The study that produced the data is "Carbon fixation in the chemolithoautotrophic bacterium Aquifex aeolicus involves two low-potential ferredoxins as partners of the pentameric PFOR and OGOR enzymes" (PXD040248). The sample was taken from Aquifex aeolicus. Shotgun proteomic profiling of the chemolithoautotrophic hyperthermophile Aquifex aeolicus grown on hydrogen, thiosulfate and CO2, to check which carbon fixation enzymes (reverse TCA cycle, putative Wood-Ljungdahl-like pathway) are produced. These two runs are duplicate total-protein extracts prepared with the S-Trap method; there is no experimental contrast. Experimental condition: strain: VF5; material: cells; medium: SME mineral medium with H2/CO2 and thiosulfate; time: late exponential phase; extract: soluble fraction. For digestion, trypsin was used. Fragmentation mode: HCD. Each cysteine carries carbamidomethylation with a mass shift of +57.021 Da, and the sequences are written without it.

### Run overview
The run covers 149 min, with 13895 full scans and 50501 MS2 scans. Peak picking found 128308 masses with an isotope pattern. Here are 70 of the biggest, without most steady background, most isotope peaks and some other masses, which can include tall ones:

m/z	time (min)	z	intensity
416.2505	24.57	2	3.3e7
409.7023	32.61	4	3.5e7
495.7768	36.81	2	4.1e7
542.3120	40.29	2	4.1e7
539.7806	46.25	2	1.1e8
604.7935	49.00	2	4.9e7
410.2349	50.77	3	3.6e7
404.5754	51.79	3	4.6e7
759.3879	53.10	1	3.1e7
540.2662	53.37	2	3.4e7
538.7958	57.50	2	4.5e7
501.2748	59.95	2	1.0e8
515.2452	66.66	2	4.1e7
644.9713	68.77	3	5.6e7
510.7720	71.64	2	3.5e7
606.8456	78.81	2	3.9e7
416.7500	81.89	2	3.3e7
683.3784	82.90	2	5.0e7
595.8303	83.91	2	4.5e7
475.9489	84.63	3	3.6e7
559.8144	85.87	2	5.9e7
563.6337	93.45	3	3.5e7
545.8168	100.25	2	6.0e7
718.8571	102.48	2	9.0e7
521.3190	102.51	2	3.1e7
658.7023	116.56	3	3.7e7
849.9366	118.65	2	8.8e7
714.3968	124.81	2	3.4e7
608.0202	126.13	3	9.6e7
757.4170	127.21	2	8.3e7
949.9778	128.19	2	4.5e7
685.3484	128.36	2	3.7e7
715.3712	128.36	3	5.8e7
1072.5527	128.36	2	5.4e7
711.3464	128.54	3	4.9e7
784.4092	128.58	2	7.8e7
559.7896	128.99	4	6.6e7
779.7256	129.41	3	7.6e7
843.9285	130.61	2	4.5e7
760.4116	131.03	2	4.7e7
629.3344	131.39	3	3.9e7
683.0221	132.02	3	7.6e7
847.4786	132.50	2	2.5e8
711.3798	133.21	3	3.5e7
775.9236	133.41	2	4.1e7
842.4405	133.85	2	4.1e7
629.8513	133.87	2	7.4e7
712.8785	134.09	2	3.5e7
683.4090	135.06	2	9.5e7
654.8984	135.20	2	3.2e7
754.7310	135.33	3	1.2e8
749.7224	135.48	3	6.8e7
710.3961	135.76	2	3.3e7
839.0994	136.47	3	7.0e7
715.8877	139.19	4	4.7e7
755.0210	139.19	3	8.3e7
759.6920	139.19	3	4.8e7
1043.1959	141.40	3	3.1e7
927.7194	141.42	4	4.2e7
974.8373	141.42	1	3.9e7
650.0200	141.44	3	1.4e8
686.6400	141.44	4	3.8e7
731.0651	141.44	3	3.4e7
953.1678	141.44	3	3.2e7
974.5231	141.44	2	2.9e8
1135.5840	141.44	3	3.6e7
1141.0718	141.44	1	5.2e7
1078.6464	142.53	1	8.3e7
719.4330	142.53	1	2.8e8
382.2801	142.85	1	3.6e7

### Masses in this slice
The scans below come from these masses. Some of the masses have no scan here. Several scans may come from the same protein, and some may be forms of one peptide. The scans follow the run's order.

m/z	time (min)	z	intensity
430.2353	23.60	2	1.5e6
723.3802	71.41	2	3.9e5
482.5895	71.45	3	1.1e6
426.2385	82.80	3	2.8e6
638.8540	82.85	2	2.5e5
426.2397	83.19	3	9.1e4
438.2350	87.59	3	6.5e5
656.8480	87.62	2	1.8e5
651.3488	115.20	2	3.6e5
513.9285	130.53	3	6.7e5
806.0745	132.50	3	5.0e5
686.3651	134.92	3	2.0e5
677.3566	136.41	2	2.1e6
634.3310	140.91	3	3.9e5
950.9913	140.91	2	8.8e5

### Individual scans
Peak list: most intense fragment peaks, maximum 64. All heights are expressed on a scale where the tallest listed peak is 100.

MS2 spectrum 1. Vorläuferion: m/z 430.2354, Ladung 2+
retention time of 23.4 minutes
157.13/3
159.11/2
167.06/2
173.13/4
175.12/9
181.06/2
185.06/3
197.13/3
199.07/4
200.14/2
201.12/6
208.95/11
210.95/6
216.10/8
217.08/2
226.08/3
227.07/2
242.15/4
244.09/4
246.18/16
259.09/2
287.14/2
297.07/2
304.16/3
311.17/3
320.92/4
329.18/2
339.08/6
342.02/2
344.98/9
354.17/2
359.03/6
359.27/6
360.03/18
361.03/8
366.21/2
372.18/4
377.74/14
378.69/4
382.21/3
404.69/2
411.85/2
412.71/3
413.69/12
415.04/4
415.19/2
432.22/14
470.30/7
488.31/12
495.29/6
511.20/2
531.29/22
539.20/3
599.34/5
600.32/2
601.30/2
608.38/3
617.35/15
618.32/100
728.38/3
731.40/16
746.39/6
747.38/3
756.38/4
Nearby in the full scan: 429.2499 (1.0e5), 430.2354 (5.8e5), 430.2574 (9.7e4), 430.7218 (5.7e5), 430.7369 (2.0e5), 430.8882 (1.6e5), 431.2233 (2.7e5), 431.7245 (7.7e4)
Assigned peaks: y1 = 175.12; y2 = 304.16; y3 = 432.22; y4 = 531.29; y5 = 618.32; y6 = 731.40; y6++ = 366.21; b3 = 242.15; b4 = 329.18; y2-NH3 = 287.14; y3-NH3 = 415.19; y5-H2O = 600.32; y5-NH3 = 601.30; b4-H2O = 311.17; internal IS-CO = 173.13; internal IS = 201.12
Putative peptide: GAISVQER
Estimated probability: 0.99
From: Glycine--tRNA ligase alpha subunit (glyQ, O67081)
Likely interfering peptide: NEEELVK (2+), giving b2 = 244.09; y2 = 246.18; y3 = 359.27; y4 = 488.31; y5 = 617.35; y6 = 746.39

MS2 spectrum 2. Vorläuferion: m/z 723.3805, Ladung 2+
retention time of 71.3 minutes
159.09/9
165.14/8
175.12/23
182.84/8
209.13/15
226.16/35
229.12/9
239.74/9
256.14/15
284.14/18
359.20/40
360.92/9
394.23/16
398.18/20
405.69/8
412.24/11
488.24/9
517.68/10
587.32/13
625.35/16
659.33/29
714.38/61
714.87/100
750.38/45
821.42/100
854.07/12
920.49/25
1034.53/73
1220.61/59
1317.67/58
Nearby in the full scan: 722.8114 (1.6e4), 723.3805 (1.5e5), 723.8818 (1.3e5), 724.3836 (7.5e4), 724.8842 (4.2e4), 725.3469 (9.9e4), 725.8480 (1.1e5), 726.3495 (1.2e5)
Assigned peaks: y1 = 175.12; y3 = 359.20; y4 = 488.24; y5 = 587.32; y6 = 750.38; y7 = 821.42; y8 = 920.49; y9 = 1034.53; y10 = 1220.61; y11 = 1317.67; y11++ = 659.33; b2 = 226.16; b3 = 412.24; b5 = 625.35; b2-NH3 = 209.13; b3-H2O = 394.23; precursor-H2O++ = 714.38; precursor-NH3++ = 714.87; internal VE = 229.12; internal PW-CO = 256.14; internal PW = 284.14; internal PWN = 398.18; immonium W = 159.09
Putative peptide: KPWNVAYVEPSR
Estimated probability: 0.99
From: Glycine--tRNA ligase alpha subunit (glyQ, O67081)

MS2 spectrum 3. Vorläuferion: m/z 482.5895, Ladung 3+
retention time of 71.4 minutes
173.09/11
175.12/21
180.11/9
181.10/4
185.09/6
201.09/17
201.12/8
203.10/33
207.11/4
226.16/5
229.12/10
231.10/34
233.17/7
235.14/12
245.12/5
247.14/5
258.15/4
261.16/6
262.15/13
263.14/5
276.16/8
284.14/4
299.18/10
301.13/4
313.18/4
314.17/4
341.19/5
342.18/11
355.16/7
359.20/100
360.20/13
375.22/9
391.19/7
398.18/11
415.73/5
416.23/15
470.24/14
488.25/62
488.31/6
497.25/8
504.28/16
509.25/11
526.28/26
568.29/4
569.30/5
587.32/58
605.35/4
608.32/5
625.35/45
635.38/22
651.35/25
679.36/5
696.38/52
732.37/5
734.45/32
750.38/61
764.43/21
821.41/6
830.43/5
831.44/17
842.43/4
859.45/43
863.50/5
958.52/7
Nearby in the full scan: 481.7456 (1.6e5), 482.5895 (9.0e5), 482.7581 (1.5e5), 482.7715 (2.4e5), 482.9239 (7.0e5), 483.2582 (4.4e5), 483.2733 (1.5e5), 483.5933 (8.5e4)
The same neutral mass as scan 2, at another charge and at about the same time. The peaks in common include scan 2's b2, b5, y1, y3, y4, y5, y6 and y7.
Assigned peaks: y1 = 175.12; y2 = 262.15; y3 = 359.20; y3++ = 180.11; y4 = 488.25; y5 = 587.32; y6 = 750.38; y7 = 821.41; b2 = 226.16; b4 = 526.28; b5 = 625.35; b5++ = 313.18; b6 = 696.38; b7 = 859.45; b8 = 958.52; y2-NH3 = 245.12; y3-H2O = 341.19; y3-NH3 = 342.18; y4-H2O = 470.24; y5-H2O = 569.30; y6-H2O = 732.37; b4-NH3 = 509.25; b5-NH3 = 608.32; b6-NH3 = 679.36; internal PS = 185.09; internal VE-CO = 201.12; internal VE = 229.12; internal YV-CO = 235.14; internal YV = 263.14; internal PW = 284.14; internal WN = 301.13; internal PWN = 398.18; internal PWNV = 497.25; internal PWNVA = 568.29
Putative peptide: KPWNVAYVEPSR
Estimated probability: 0.99
From: Glycine--tRNA ligase alpha subunit (glyQ, O67081)

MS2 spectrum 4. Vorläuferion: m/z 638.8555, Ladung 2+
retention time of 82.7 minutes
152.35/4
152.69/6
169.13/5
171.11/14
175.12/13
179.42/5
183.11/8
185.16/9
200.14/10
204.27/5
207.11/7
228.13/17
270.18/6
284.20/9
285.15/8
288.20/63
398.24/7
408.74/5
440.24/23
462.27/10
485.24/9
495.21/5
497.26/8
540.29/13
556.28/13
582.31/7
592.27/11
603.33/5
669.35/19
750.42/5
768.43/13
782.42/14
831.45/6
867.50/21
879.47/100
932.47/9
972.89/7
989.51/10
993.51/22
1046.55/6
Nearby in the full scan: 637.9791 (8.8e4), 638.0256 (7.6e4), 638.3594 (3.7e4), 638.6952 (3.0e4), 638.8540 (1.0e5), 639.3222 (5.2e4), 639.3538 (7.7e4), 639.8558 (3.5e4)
Assigned peaks: y1 = 175.12; y2 = 288.20; y4 = 540.29; y6 = 782.42; y7 = 879.47; y7++ = 440.24; y8 = 993.51; y8++ = 497.26; y10++ = 582.31; b2 = 171.11; b3 = 284.20; b4 = 398.24; b9 = 989.51; internal IN-CO = 200.14; internal IN = 228.13; internal GIN = 285.15; internal PLEHD = 592.27
Putative peptide: LGINPLEHDIR
Estimated probability: 0.99
From: Glycine--tRNA ligase alpha subunit (glyQ, O67081)

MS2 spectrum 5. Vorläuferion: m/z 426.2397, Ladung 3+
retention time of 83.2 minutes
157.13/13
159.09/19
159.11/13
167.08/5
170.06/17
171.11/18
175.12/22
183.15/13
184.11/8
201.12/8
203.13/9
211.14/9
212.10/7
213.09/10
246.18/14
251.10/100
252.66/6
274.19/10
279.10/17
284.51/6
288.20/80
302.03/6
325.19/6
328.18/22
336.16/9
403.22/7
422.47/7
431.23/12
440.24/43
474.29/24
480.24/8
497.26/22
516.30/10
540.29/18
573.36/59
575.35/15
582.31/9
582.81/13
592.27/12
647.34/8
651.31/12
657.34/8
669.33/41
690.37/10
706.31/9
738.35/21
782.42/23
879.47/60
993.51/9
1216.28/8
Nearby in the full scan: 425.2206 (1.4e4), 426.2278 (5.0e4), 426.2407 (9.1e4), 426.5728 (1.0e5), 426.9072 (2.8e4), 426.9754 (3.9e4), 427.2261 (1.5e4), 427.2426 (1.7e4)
Same neutral mass as scan 4, in a different charge state. Recurring here: scan 4's y2, y4, y6, y7, y7++, y8, y8++ and y10++.
Assigned peaks: y1 = 175.12; y2 = 288.20; y3 = 403.22; y4 = 540.29; y5 = 669.33; y6 = 782.42; y7 = 879.47; y7++ = 440.24; y8 = 993.51; y8++ = 497.26; y10++ = 582.31; b2 = 171.11; y7-H2O++ = 431.23; internal PL-CO = 183.15; internal NP-CO = 184.11; internal PL = 211.14; internal NP = 212.10; internal INP = 325.19; internal PLEHD = 592.27
Putative peptide: LGINPLEHDIR
Estimated probability: 0.99
From: Glycine--tRNA ligase alpha subunit (glyQ, O67081)

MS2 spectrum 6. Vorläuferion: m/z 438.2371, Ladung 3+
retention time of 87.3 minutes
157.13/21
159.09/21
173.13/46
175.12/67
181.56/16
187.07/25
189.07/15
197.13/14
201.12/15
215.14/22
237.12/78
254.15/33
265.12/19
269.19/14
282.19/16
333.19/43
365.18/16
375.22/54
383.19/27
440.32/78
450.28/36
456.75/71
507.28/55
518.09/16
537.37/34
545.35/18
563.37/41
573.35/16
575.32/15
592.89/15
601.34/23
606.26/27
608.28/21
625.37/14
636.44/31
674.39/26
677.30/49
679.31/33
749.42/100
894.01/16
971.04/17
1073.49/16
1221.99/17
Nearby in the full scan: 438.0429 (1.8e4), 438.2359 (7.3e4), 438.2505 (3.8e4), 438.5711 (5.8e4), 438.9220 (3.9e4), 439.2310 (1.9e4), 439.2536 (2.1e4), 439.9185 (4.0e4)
Assigned peaks: y1 = 175.12; y3 = 450.28; y4 = 563.37; y4++ = 282.19; y6 = 749.42; y6++ = 375.22; y7++ = 456.75; y8++ = 507.28; b2 = 187.07; y5-H2O = 674.39; b4-H2O = 383.19
Putative peptide: EGITYGEIFKR
Estimated probability: 0.90
From: Glycine--tRNA ligase alpha subunit (glyQ, O67081)

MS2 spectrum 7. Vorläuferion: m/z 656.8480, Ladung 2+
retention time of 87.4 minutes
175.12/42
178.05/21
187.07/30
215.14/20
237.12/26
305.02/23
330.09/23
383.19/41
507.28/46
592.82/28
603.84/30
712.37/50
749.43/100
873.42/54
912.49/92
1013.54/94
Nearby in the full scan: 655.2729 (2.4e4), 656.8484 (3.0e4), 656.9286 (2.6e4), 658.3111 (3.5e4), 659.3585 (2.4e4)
Same neutral mass as scan 6, at another charge and at about the same time. Shared peaks include scan 6's b2, y1, y6 and y8++.
Assigned peaks: y1 = 175.12; y6 = 749.43; y7 = 912.49; y8 = 1013.54; y8++ = 507.28; b2 = 187.07; b4-H2O = 383.19; internal IT = 215.14
Putative peptide: EGITYGEIFKR
Estimated probability: 0.99
From: Glycine--tRNA ligase alpha subunit (glyQ, O67081)

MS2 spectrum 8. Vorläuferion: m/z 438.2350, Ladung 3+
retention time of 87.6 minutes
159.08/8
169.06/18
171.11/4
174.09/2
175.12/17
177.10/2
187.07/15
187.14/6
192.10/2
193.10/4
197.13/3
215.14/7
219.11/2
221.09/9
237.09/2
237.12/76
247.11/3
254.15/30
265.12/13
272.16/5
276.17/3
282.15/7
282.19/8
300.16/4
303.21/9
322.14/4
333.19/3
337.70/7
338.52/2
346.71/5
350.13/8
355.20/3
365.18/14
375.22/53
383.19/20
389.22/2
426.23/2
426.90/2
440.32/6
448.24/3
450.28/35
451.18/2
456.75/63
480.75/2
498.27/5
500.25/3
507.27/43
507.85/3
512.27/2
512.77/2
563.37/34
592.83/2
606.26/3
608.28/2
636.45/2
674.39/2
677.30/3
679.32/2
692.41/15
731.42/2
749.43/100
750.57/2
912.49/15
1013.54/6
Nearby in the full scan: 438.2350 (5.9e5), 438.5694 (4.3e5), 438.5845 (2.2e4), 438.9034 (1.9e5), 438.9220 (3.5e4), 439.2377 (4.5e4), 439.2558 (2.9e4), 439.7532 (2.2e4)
The same neutral mass as scan 7, at another charge and at about the same time. Recurring here: that scan's b2, y1, y6, y7, y8 and y8++.
Assigned peaks: y1 = 175.12; y2 = 303.21; y3 = 450.28; y4 = 563.37; y4++ = 282.19; y5 = 692.41; y5++ = 346.71; y6 = 749.43; y6++ = 375.22; y7 = 912.49; y7++ = 456.75; y8 = 1013.54; y8++ = 507.27; y8+++ = 338.52; b2 = 187.07; b3 = 300.16; y5-H2O = 674.39; y5-H2O++ = 337.70; y6-H2O = 731.42; y7-NH3++ = 448.24; y8-H2O++ = 498.27; b2-H2O = 169.06; b3-H2O = 282.15; b4-H2O = 383.19; a2 = 159.08; a3 = 272.16; internal GI = 171.11; internal IT-CO = 187.14; internal YG-CO = 193.10; internal IT-H2O = 197.13; internal IT = 215.14; internal YG = 221.09; internal TY-CO = 237.12; internal TY-H2O = 247.11; internal TY = 265.12; internal FK = 276.17; internal TYG = 322.14; internal YGE = 350.13; internal TYGE = 451.18
Putative peptide: EGITYGEIFKR
Estimated probability: 0.99
From: Glycine--tRNA ligase alpha subunit (glyQ, O67081)

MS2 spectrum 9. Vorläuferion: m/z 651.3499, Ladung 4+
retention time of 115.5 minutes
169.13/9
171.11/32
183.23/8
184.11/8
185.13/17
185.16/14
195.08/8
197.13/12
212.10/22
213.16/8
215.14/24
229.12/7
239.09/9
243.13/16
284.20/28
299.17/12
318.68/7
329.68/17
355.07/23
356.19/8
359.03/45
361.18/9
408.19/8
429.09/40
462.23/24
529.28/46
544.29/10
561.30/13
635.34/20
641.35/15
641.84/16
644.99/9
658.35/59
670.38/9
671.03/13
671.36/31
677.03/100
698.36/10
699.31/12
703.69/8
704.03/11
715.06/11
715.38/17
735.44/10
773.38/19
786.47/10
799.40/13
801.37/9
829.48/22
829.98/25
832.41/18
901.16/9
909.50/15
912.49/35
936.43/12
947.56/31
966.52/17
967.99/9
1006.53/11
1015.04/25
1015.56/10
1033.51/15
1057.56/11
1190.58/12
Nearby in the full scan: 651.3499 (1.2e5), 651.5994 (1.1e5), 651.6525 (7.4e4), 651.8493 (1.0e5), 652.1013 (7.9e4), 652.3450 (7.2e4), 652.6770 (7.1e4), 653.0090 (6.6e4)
Assigned peaks: -
Putative peptide: unidentified

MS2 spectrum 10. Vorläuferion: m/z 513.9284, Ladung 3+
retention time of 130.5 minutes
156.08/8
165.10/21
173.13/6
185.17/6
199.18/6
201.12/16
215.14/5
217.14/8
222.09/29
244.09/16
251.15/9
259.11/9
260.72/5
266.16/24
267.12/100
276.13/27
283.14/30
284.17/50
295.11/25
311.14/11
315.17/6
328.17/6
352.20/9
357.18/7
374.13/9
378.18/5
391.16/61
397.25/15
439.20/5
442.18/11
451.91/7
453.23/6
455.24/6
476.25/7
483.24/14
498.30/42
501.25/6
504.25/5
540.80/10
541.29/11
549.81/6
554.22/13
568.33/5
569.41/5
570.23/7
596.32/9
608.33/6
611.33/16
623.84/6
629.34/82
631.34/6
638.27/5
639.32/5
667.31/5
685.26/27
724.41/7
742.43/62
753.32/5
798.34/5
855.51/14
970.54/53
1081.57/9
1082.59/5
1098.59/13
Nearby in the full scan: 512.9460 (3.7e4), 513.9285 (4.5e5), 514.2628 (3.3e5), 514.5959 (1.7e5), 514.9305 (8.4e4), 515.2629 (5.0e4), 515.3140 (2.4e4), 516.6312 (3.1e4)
Assigned peaks: y2 = 284.17; y3 = 397.25; y4 = 498.30; y5 = 629.34; y5++ = 315.17; y6 = 742.43; y7 = 855.51; y8 = 970.54; y9 = 1098.59; y9++ = 549.81; b2 = 295.11; b3 = 442.18; b4 = 570.23; b5 = 685.26; b6 = 798.34; y2-H2O = 266.16; y5-H2O = 611.33; y6-H2O = 724.41; y9-NH3 = 1081.57; y9-H2O++ = 540.80; y9-NH3++ = 541.29; a2 = 267.12; internal TL = 215.14; internal QD = 244.09; internal LH = 251.15; internal FQ = 276.13; internal YF-CO = 283.14; internal YF = 311.14; internal TLH = 352.20; internal QDI = 357.18; internal FQD = 391.16; internal YFQ = 439.20; internal MTLH = 483.24; internal FQDI = 504.25; internal YFQD = 554.22
Putative peptide: MYFQDIIMTLHK
Estimated probability: 0.99
From: Glycine--tRNA ligase alpha subunit (glyQ, O67081)

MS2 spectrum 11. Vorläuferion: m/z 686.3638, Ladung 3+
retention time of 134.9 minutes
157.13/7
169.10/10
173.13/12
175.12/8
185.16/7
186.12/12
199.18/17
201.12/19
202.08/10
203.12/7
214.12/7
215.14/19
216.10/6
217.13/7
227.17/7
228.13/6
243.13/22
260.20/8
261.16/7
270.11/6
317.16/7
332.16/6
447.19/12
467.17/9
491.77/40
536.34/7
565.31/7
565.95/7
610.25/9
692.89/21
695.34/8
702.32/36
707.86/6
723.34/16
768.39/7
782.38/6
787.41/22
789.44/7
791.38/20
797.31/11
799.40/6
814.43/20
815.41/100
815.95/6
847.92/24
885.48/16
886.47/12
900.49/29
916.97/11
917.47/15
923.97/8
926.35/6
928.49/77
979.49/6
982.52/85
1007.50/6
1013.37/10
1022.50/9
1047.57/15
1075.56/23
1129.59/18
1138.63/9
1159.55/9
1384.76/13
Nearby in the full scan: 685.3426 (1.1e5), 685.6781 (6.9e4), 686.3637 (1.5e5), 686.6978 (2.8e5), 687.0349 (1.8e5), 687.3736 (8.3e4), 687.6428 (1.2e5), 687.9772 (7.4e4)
Assigned peaks: y2 = 260.20; y4 = 536.34; y6 = 814.43; y7 = 885.48; y8 = 982.52; y8++ = 491.77; y9 = 1129.59; b6 = 702.32; b7 = 815.41; b8 = 928.49; b9 = 1075.56; a7 = 787.41; a8 = 900.49; a9 = 1047.57; internal PA = 169.10; internal LI-CO = 199.18; internal LI = 227.17; internal IF = 261.16; internal PAY = 332.16; internal PAYD = 447.19; internal PAYDY = 610.25; internal PAYDYL = 723.34
Putative peptide: RMVEEGLIFPAYDYLLK
Estimated probability: 0.99
From: Glycine--tRNA ligase alpha subunit (glyQ, O67081)

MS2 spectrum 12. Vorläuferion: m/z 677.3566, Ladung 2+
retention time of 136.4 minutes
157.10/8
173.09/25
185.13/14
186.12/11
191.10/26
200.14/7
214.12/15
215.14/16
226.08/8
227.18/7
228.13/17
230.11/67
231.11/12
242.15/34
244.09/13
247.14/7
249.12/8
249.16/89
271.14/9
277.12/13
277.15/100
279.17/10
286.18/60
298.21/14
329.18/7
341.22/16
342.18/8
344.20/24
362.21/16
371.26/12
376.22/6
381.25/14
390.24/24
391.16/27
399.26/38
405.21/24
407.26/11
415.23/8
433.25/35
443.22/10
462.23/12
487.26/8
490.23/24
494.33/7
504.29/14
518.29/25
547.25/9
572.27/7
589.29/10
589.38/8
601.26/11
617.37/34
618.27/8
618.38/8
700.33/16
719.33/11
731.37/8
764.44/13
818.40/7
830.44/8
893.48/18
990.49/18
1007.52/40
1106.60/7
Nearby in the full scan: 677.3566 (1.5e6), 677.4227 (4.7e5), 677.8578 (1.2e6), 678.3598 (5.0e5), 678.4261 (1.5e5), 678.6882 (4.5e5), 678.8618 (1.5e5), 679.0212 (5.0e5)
Assigned peaks: y2 = 191.10; b2 = 277.15; b3 = 390.24; b4 = 518.29; b5 = 617.37; b6 = 764.44; b7 = 893.48; b8 = 1007.52; b9 = 1106.60; y2-H2O = 173.09; y3-H2O = 230.11; y4-H2O = 329.18; y5-H2O = 443.22; y6-H2O = 572.27; y8-H2O = 818.40; b8-NH3 = 990.49; a2 = 249.16; internal VG = 157.10; internal NV-CO = 186.12; internal QV-CO = 200.14; internal NV = 214.12; internal EN-H2O = 226.08; internal QV = 228.13; internal LQ = 242.15; internal EN = 244.09; internal VF = 247.14; internal FE-CO = 249.12; internal NVG = 271.14; internal FE = 277.12; internal LQV = 341.22; internal NVGA = 342.18; internal FEN = 391.16; internal VFEN = 490.23
Putative peptide: LYLQVFENVGAT
Estimated probability: 0.99
From: Glycine--tRNA ligase alpha subunit (glyQ, O67081)

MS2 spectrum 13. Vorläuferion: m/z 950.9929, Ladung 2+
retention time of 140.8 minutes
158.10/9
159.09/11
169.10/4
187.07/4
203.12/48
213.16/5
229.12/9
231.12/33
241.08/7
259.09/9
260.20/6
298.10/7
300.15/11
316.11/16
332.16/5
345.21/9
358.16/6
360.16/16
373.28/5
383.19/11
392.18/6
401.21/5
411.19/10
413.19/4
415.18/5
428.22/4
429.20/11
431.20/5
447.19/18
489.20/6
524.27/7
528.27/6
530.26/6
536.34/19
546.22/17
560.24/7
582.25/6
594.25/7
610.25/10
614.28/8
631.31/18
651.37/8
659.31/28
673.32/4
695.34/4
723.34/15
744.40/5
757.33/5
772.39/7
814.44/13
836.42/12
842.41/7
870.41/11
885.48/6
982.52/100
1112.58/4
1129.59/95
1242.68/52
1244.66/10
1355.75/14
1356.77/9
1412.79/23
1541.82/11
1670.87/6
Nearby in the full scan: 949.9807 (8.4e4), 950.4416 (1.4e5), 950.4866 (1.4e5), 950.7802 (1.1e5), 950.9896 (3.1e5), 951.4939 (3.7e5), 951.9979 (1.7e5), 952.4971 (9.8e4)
Compared with scan 11, the neutral mass is about 156.10 Da lighter. Recurring here: that scan's y2, y4, y7, y8 and y9. Shifted by that mass: scan 11's b6 to 546.22 (b5 here), b7 to 659.31 (b6 here), b8 to 772.39 (b7 here).
Assigned peaks: y2 = 260.20; y3 = 373.28; y4 = 536.34; y5 = 651.37; y7 = 885.48; y8 = 982.52; y9 = 1129.59; y10 = 1242.68; y11 = 1355.75; y12 = 1412.79; y13 = 1541.82; y14 = 1670.87; b2 = 231.12; b3 = 360.16; b4 = 489.20; b5 = 546.22; b6 = 659.31; b7 = 772.39; y9-NH3 = 1112.58; a2 = 203.12; a3 = 332.16; a6 = 631.31; a7 = 744.40; internal PA = 169.10; internal EG = 187.07; internal VE = 229.12; internal EE-H2O = 241.08; internal EE = 259.09; internal EEG-H2O = 298.10; internal EGL = 300.15; internal EEG = 316.11; internal VEE = 358.16; internal DYL = 392.18; internal VEEG = 415.18; internal EEGL = 429.20; internal PAYD = 447.19; internal PAYDY = 610.25; internal PAYDYL = 723.34
Putative peptide: MVEEGLIFPAYDYLLK
Estimated probability: 0.99
From: Glycine--tRNA ligase alpha subunit (glyQ, O67081)

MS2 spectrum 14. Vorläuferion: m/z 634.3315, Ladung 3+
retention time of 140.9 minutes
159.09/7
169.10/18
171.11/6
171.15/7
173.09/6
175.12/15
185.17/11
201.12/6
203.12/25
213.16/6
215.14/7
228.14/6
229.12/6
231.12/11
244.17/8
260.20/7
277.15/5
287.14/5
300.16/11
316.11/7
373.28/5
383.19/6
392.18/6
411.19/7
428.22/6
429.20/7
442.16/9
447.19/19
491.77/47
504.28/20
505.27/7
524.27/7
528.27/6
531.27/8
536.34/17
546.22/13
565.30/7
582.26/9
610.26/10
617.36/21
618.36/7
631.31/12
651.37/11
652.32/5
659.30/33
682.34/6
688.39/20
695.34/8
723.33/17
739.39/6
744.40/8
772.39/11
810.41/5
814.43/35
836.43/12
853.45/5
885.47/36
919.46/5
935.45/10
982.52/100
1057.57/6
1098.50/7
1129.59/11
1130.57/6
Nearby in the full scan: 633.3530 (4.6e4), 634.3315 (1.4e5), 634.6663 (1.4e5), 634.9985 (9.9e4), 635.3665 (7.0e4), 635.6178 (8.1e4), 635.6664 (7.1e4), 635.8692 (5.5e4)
The same neutral mass as scan 13, in a different charge state and at about the same time. The peaks in common include that scan's b7, y2, y3, y4, y5, y7, y8 and y9.
Assigned peaks: y2 = 260.20; y3 = 373.28; y4 = 536.34; y5 = 651.37; y6 = 814.43; y7 = 885.47; y8 = 982.52; y8++ = 491.77; y9 = 1129.59; y9++ = 565.30; b2 = 231.12; b5 = 546.22; b6 = 659.30; b7 = 772.39; b8 = 919.46; a2 = 203.12; a6 = 631.31; internal PA = 169.10; internal GL = 171.11; internal VE-CO = 201.12; internal VE = 229.12; internal YL = 277.15; internal EGL = 300.16; internal EEG = 316.11; internal DYL = 392.18; internal EEGL = 429.20; internal YDY = 442.16; internal PAYD = 447.19; internal PAYDY = 610.26; internal PAYDYL = 723.33
Putative peptide: MVEEGLIFPAYDYLLK
Estimated probability: 0.99
From: Glycine--tRNA ligase alpha subunit (glyQ, O67081)

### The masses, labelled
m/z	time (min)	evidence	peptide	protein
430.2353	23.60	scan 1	GAISVQER	glyQ
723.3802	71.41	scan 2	KPWNVAYVEPSR	glyQ
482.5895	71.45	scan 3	KPWNVAYVEPSR	glyQ
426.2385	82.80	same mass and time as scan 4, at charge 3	LGINPLEHDIR	glyQ
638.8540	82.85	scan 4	LGINPLEHDIR	glyQ
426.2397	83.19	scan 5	LGINPLEHDIR	glyQ
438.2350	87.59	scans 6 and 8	EGITYGEIFKR	glyQ
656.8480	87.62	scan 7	EGITYGEIFKR	glyQ
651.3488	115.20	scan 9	no label	-
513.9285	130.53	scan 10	MYFQDIIMTLHK	glyQ
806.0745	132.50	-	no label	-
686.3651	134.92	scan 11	RMVEEGLIFPAYDYLLK	glyQ
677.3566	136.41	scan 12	LYLQVFENVGAT	glyQ
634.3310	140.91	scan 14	MVEEGLIFPAYDYLLK	glyQ
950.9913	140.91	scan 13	MVEEGLIFPAYDYLLK	glyQ

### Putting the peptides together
- Scans 1, 2, 3, 4, 5, 6, 7, 8, 10, 11, 12, 13 and 14: 8 peptides of Glycine--tRNA ligase alpha subunit (glyQ, O67081). These scans cover residues 1-12, 46-57, 99-109, 181-191, 222-238, 250-257 and 274-285 of its 285 residues.